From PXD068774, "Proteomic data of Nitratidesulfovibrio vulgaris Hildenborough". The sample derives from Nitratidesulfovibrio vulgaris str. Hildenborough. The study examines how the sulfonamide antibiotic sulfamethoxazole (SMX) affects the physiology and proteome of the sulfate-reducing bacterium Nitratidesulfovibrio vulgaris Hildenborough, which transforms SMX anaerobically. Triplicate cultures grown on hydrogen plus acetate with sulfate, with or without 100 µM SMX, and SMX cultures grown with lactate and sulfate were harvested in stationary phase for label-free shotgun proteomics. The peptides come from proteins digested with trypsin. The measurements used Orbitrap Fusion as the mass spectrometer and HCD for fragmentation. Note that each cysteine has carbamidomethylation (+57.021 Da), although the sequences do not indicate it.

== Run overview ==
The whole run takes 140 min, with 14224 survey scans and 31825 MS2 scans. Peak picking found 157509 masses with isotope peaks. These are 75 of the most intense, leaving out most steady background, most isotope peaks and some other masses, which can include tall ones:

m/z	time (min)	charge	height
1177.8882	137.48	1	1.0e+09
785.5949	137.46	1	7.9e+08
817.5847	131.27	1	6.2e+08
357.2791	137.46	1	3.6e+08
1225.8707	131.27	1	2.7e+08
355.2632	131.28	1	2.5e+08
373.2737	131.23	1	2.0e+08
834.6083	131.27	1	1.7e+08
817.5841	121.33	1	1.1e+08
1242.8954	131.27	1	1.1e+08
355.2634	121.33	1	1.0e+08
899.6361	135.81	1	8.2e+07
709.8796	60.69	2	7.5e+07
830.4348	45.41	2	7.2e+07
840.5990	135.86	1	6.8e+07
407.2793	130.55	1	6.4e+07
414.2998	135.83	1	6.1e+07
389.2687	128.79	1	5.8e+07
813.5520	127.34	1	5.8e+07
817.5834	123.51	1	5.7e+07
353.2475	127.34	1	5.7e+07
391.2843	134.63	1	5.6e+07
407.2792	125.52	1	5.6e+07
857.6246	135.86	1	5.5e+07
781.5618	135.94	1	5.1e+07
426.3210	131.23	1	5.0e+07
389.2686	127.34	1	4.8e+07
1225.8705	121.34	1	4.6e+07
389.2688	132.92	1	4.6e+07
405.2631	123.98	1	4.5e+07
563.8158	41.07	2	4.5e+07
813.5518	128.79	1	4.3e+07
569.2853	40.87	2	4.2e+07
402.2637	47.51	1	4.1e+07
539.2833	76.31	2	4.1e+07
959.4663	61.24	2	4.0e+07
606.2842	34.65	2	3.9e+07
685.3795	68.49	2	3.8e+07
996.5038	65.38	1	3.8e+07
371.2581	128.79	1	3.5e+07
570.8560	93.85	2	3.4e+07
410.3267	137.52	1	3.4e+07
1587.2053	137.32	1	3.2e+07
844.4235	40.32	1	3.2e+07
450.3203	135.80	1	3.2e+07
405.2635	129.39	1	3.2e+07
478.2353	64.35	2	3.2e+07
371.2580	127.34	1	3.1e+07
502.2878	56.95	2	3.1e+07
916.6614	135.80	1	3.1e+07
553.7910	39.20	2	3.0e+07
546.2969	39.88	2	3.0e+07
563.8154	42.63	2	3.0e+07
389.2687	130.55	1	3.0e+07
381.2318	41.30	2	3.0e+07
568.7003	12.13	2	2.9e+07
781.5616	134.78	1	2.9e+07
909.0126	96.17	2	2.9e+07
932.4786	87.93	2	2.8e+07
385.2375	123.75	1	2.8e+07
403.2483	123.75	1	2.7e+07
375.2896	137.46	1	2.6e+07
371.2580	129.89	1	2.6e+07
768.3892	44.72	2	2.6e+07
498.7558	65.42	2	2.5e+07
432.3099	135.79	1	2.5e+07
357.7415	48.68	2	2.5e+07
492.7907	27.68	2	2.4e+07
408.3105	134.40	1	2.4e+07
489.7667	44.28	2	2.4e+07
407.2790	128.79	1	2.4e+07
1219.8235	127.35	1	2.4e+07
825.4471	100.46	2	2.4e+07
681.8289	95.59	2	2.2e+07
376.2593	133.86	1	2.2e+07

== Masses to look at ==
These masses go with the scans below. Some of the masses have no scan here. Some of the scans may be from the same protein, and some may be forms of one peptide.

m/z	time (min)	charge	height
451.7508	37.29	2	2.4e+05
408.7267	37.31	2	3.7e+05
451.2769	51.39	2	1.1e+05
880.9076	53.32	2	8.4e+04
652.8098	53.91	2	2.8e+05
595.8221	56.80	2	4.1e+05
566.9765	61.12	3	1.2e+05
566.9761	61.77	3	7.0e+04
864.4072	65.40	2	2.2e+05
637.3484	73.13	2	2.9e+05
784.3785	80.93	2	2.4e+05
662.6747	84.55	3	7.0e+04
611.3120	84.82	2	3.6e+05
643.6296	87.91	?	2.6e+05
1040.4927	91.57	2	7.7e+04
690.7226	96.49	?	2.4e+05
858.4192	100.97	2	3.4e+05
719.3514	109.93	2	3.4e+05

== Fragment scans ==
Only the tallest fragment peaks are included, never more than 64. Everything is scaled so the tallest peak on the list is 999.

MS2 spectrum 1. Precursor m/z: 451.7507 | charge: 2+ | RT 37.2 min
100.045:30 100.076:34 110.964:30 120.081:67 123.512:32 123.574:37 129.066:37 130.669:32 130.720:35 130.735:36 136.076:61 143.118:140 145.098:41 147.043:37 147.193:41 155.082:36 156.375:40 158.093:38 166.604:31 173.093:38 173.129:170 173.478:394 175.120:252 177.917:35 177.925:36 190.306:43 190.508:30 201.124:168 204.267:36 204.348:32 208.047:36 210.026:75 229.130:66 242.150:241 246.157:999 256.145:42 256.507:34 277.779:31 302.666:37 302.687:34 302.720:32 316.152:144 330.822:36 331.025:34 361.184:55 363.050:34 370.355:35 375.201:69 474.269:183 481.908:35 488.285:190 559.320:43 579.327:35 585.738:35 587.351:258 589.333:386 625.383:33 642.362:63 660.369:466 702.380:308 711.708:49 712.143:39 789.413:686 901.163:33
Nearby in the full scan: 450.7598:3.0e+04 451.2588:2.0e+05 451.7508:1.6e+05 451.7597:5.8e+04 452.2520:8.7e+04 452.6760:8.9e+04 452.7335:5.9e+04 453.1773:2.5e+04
Peptide: ISDILDAR - firm
Assignments: 158.093 = y1-NH3+, 173.129 = a2+, 175.120 = y1+, 201.124 = b2+, 229.130 = y2-NH3+, 246.157 = y2+, 316.152 = b3+, 361.184 = y3+, 474.269 = y4+, 587.351 = y5+, 702.380 = y6+, 789.413 = y7+

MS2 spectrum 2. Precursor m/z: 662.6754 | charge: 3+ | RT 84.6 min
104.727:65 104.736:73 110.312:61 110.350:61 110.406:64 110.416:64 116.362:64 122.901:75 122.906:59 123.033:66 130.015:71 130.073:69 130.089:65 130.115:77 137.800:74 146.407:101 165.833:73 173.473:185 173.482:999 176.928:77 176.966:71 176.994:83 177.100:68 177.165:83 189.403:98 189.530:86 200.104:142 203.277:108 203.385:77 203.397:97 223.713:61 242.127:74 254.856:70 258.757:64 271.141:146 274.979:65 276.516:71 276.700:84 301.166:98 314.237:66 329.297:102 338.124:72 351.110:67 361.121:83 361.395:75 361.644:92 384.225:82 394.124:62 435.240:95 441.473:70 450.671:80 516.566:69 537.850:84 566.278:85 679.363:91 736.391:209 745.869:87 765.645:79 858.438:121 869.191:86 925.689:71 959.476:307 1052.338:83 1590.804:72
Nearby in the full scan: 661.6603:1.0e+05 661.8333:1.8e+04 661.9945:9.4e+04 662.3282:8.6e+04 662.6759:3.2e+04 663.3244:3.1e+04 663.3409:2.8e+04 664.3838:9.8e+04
Peptide: AQAIITDAGSVTGHMASLSR - good
Assignments: 200.104 = b2+, 271.141 = b3+, 384.225 = b4+, 959.476 = y9+

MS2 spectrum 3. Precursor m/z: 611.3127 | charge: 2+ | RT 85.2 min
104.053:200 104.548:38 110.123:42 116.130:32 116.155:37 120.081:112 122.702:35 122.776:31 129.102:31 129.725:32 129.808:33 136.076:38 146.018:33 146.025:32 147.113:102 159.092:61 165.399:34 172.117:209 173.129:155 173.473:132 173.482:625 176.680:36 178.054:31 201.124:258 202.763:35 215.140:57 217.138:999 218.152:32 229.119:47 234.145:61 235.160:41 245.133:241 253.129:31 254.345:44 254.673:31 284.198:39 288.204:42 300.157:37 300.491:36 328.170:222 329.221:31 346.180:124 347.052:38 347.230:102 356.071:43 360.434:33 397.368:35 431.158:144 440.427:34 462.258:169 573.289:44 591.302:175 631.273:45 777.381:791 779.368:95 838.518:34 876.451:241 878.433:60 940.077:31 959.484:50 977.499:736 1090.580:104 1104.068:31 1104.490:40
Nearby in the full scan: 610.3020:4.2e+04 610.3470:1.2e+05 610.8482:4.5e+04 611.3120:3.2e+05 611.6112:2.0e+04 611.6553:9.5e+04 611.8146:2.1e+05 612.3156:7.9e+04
Peptide: MLTVWEDLSK - firm
Assignments: 104.053 = M immonium, 129.102 = y1-H2O+, 147.113 = y1+, 159.092 = W immonium, 173.129 = internal TV-CO, 201.124 = internal TV, 215.140 = internal LT, 217.138 = a2+, 229.119 = internal DL, 234.145 = y2+, 245.133 = b2+, 328.170 = b3-H2O+, 329.221 = y3-H2O+, 346.180 = b3+, 347.230 = y3+, 431.158 = internal WED, 462.258 = y4+, 573.289 = y5-H2O+, 591.302 = y5+, 777.381 = y6+, 876.451 = y7+, 959.484 = y8-H2O+, 977.499 = y8+, 1090.580 = y9+

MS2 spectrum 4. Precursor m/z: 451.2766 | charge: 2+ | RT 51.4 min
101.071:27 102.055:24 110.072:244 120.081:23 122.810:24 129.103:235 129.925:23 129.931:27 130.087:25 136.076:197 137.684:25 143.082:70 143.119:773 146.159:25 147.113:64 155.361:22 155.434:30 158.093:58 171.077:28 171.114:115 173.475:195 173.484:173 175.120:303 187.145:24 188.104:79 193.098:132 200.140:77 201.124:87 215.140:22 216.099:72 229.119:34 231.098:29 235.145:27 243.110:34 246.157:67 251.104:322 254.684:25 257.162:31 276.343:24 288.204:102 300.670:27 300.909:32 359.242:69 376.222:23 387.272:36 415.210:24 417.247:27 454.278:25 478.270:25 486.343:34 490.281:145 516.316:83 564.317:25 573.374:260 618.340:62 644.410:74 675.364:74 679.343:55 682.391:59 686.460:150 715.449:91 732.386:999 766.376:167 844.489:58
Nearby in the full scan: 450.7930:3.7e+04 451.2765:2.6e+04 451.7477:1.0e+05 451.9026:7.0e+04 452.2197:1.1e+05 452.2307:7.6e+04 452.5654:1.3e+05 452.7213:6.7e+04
Peptide: NTLSVLVR - firm
Assignments: 158.093 = y1-NH3+, 175.120 = y1+, 188.104 = a2+, 216.099 = b2+, 257.162 = y2-NH3+, 387.272 = y3+, 486.343 = y4+, 573.374 = y5+, 686.460 = y6+
Probable second peptide in the scan: GIGGQMLAR, 2+, precursor 451.75. Ions: 171.114 = b2+, 246.157 = y2+, 359.242 = y3+, 490.281 = y4+, 618.340 = y5+, 675.364 = y6+, 732.386 = y7+

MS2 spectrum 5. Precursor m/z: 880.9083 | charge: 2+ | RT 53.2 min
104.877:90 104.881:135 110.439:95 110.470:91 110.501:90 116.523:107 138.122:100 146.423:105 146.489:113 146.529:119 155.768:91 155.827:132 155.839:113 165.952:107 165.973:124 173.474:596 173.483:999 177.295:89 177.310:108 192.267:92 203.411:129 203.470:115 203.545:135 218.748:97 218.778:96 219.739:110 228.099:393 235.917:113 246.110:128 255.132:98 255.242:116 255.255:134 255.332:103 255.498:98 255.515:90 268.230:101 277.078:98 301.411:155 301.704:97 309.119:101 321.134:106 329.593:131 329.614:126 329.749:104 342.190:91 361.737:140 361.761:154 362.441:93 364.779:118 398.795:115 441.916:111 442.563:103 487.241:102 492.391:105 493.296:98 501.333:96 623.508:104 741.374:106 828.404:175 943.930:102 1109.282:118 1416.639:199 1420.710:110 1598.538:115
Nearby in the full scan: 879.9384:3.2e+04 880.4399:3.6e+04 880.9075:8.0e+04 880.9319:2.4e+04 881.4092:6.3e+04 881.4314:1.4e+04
Peptide: SSAVSEDGSLSFAGQYR - good
Assignments: 228.099 = b3-H2O+, 246.110 = b3+, 741.374 = y6+, 828.404 = y7+, 1416.639 = y13+

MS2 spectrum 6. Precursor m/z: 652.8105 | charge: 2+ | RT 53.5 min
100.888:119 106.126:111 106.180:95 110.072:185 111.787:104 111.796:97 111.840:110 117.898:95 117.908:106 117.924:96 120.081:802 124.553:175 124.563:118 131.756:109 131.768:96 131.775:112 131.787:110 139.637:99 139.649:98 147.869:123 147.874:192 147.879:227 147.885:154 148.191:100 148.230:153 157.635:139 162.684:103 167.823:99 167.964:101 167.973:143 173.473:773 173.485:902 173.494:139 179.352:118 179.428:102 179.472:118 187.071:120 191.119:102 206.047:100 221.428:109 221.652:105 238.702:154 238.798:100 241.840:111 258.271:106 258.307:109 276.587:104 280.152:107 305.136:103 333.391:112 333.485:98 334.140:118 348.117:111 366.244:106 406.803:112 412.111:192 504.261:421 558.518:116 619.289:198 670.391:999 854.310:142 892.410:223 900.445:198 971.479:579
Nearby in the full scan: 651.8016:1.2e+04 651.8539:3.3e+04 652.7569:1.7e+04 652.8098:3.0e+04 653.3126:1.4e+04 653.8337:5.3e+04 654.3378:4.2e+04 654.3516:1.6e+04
Peptide: DAFADDPEGLVR - good
Assignments: 120.081 = F immonium, 187.071 = b2+, 334.140 = b3+, 670.391 = y6+, 900.445 = y8+, 971.479 = y9+

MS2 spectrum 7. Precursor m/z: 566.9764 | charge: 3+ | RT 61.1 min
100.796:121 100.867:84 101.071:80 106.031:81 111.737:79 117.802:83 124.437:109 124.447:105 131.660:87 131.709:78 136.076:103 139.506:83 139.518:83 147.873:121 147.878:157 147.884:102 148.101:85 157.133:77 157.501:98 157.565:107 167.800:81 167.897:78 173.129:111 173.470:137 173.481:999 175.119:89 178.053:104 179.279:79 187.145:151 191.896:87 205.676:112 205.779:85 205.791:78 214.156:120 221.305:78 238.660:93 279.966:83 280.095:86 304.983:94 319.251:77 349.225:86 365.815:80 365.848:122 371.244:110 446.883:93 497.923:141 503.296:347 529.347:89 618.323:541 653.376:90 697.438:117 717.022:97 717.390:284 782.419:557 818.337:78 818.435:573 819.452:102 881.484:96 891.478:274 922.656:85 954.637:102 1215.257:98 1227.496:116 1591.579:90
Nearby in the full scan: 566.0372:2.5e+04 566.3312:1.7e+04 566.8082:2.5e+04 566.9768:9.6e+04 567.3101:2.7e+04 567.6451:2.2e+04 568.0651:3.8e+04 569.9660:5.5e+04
Peptide: TLRPGQEVTVDAISGR - firm
Assignments: 101.071 = Q immonium, 175.119 = y1+, 187.145 = a2+, 371.244 = b3+, 503.296 = y5+, 618.323 = y6+, 653.376 = b6+, 717.390 = y7+, 782.419 = b7+, 818.435 = y8+, 881.484 = b8+

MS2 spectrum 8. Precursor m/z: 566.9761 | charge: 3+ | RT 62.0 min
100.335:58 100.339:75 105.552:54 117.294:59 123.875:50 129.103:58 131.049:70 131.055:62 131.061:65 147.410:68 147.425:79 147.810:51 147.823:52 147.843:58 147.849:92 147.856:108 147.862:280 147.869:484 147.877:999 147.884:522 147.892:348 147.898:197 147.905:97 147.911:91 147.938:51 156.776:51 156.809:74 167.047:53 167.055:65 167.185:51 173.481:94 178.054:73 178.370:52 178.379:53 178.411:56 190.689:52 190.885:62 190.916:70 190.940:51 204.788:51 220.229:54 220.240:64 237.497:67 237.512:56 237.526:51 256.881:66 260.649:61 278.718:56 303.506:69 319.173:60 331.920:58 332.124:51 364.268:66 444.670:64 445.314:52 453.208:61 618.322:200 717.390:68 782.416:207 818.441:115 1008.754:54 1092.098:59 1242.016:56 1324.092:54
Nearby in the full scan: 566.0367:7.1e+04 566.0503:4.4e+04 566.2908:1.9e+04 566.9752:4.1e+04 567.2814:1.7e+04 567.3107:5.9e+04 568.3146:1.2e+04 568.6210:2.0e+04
Same precursor as scan 7. Shared peaks include scan 7's b7+, y6+, y7+ and y8+.
Peptide: TLRPGQEVTVDAISGR - good
Assignments: 319.173 = y3+, 618.322 = y6+, 717.390 = y7+, 782.416 = b7+, 818.441 = y8+

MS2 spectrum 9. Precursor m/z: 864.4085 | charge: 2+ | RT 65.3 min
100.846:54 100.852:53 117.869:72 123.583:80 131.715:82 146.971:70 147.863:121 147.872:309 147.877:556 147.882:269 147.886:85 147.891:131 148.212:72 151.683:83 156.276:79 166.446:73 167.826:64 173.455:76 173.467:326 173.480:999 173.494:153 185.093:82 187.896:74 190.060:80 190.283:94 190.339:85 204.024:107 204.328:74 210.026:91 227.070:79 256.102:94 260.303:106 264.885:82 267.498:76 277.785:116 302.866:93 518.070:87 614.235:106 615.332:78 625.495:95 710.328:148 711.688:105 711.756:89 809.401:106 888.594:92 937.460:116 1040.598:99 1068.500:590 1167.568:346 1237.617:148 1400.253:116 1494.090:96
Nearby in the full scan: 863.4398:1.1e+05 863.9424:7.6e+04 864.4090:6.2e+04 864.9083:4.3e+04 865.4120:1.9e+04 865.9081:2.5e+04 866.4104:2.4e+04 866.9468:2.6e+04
Peptide: ETTTQVMQVCEVFR - good
Assignments: 710.328 = y5+, 809.401 = y6+, 937.460 = y7+, 1068.500 = y8+, 1167.568 = y9+

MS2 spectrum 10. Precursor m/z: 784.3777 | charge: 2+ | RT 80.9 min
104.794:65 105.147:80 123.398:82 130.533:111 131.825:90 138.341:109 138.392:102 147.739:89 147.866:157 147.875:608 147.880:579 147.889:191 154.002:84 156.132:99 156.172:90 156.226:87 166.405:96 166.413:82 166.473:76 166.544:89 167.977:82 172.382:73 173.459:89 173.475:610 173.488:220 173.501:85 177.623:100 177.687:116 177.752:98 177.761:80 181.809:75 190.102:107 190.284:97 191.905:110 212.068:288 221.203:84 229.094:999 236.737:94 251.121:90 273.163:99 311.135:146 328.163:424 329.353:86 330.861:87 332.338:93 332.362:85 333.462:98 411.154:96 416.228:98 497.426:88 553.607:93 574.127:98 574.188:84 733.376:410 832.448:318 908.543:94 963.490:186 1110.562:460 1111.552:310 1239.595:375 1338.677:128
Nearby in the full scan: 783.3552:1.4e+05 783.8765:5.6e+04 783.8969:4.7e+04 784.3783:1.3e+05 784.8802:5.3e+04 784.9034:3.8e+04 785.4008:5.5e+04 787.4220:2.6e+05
Peptide: no peptide assigned

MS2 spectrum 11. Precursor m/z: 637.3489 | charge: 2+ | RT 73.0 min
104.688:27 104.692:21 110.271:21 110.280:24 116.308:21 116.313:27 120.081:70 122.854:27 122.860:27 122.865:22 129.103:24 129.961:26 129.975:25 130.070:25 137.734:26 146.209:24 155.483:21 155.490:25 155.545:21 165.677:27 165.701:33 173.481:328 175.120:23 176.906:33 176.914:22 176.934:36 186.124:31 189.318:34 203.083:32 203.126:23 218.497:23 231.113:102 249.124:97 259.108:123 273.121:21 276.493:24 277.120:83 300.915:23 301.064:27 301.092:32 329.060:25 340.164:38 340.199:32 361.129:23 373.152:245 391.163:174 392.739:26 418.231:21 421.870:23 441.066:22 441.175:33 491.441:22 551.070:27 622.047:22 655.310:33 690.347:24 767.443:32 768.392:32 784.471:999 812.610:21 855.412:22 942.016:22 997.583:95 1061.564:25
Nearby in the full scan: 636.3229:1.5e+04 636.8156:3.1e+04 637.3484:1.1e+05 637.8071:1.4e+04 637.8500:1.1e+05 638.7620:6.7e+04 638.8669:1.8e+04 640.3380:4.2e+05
Peptide: EFNVPTLLNAR - good
Assignments: 120.081 = F immonium, 175.120 = y1+, 249.124 = a2+, 259.108 = b2-H2O+, 277.120 = b2+, 373.152 = b3-H2O+, 391.163 = b3+, 392.739 = y7++, 767.443 = y7-NH3+, 784.471 = y7+, 997.583 = y9+

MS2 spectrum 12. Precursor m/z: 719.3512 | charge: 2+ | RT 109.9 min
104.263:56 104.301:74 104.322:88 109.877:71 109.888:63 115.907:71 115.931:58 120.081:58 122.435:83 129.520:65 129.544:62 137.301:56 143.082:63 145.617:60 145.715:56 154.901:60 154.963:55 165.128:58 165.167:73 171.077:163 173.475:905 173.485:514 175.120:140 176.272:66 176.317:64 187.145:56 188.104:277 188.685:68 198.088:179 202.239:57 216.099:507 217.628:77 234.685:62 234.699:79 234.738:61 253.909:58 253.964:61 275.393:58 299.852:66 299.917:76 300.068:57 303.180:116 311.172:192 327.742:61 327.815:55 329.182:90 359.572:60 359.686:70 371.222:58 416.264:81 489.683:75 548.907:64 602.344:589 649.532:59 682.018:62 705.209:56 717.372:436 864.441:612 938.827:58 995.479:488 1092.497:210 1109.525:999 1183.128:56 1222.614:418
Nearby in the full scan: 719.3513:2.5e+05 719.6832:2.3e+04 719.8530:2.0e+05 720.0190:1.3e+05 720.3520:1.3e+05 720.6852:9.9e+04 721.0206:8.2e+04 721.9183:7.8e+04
Peptide: NTLNMFDWLQR - firm
Assignments: 120.081 = F immonium, 175.120 = y1+, 188.104 = a2+, 198.088 = b2-H2O+, 216.099 = b2+, 303.180 = y2+, 311.172 = b3-H2O+, 329.182 = b3+, 416.264 = y3+, 602.344 = y4+, 717.372 = y5+, 864.441 = y6+, 995.479 = y7+, 1092.497 = y8-NH3+, 1109.525 = y8+, 1222.614 = y9+

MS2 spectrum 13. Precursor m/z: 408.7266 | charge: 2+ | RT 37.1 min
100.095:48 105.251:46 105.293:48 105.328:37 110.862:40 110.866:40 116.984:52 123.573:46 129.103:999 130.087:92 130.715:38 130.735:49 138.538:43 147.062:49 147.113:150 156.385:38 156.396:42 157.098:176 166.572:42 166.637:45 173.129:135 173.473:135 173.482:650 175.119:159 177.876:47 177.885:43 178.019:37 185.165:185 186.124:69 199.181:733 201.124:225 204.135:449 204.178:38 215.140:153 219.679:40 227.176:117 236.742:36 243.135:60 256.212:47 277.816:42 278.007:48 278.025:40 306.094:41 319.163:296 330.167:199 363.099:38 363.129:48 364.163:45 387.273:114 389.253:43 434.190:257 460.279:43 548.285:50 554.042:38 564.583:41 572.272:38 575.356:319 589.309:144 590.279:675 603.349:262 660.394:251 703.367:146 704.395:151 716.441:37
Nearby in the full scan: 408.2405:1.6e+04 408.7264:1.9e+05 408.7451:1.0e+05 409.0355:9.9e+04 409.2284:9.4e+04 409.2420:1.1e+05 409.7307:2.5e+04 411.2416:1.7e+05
Peptide: LLGVDDGK - firm
Assignments: 129.103 = y1-H2O+, 130.087 = y1-NH3+, 147.113 = y1+, 186.124 = y2-H2O+, 199.181 = a2+, 204.135 = y2+, 227.176 = b2+, 319.163 = y3+, 434.190 = y4+, 572.272 = y6-H2O+, 590.279 = y6+, 703.367 = y7+

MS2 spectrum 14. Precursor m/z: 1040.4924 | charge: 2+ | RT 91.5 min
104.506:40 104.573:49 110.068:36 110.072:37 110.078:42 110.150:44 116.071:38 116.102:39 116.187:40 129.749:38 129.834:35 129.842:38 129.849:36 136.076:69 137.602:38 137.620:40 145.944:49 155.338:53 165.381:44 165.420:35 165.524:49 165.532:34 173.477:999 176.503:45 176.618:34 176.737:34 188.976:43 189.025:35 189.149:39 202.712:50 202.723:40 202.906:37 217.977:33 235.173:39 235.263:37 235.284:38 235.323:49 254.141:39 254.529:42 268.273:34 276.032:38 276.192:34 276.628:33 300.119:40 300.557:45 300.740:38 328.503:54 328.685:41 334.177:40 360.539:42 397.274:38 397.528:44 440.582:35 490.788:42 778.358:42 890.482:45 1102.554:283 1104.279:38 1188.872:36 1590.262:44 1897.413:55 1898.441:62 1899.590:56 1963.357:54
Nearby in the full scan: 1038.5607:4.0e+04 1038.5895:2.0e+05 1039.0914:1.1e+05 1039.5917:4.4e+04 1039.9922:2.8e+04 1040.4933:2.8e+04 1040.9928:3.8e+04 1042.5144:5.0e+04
Peptide: no reliable match

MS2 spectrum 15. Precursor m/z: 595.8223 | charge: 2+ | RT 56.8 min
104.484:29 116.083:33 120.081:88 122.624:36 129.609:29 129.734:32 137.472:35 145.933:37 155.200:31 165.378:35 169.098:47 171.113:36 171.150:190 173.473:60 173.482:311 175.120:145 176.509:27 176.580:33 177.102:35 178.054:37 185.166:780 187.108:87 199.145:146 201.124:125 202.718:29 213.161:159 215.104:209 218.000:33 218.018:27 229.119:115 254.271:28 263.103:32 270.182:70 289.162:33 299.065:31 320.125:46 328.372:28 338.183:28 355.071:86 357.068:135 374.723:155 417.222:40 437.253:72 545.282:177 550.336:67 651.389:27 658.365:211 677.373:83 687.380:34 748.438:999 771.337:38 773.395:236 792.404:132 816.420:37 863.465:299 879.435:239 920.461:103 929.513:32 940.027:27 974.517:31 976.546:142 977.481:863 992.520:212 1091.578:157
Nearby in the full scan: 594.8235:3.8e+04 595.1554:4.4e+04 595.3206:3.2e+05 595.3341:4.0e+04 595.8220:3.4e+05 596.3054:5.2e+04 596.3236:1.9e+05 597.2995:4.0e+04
Peptide: VDIDPTLVYR - firm
Assignments: 175.120 = y1+, 187.108 = a2+, 215.104 = b2+, 338.183 = y2+, 374.723 = y6++, 437.253 = y3+, 550.336 = y4+, 651.389 = y5+, 748.438 = y6+, 863.465 = y7+, 976.546 = y8+, 1091.578 = y9+
Probable second peptide in the scan: VIGFDIQQNR, 2+, precursor 595.32. Ions: 213.161 = b2+, 270.182 = b3+, 289.162 = y2+, 417.222 = y3+, 545.282 = y4+, 658.365 = y5+, 773.395 = y6+, 920.461 = y7+, 977.481 = y8+

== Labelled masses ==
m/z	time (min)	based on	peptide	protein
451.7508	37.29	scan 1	ISDILDAR	Phosphoenolpyruvate synthase (Q72FR1)
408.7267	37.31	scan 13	LLGVDDGK	YfbU family protein (Q72FI6)
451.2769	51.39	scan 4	NTLSVLVR	ilvN-1
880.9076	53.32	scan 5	SSAVSEDGSLSFAGQYR	Phosphoenolpyruvate synthase (Q72FR1)
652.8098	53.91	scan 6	DAFADDPEGLVR	Phosphoenolpyruvate synthase (Q72FR1)
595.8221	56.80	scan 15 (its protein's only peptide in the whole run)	VDIDPTLVYR	Fumarate reductase iron-sulfur subunit (Q728C9) (rests on one peptide)
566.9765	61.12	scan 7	TLRPGQEVTVDAISGR	Phosphoenolpyruvate synthase (Q72FR1)
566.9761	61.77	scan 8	TLRPGQEVTVDAISGR	Phosphoenolpyruvate synthase (Q72FR1)
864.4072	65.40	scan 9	ETTTQVMQVCEVFR	ilvN-1
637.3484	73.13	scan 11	EFNVPTLLNAR	Phosphoenolpyruvate synthase (Q72FR1)
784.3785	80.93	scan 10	unknown	-
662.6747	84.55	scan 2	AQAIITDAGSVTGHMASLSR	Phosphoenolpyruvate synthase (Q72FR1)
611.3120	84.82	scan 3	MLTVWEDLSK	YfbU family protein (Q72FI6)
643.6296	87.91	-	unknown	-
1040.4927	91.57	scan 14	unknown	-
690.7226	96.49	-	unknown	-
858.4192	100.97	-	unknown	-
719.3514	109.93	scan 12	NTLNMFDWLQR	YfbU family protein (Q72FI6)

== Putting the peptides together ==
- Scans 1, 2, 5, 6, 7, 8 and 11: 6 peptides of Phosphoenolpyruvate synthase (DVU_0152, Q72FR1). These scans cover residues 105-112, 183-194, 235-251, 505-535 and 540-555 of its 853 residues.
- Scans 3, 12 and 13: 3 peptides of YfbU family protein (DVU_0227, Q72FI6). These scans cover residues 66-84 and 144-153 of its 176 residues.
- Scans 4 and 9: 2 peptides of Acetolactate synthase small subunit (ilvN-1, Q72EF2). These scans cover residues 3-10 and 96-109 of its 159 residues.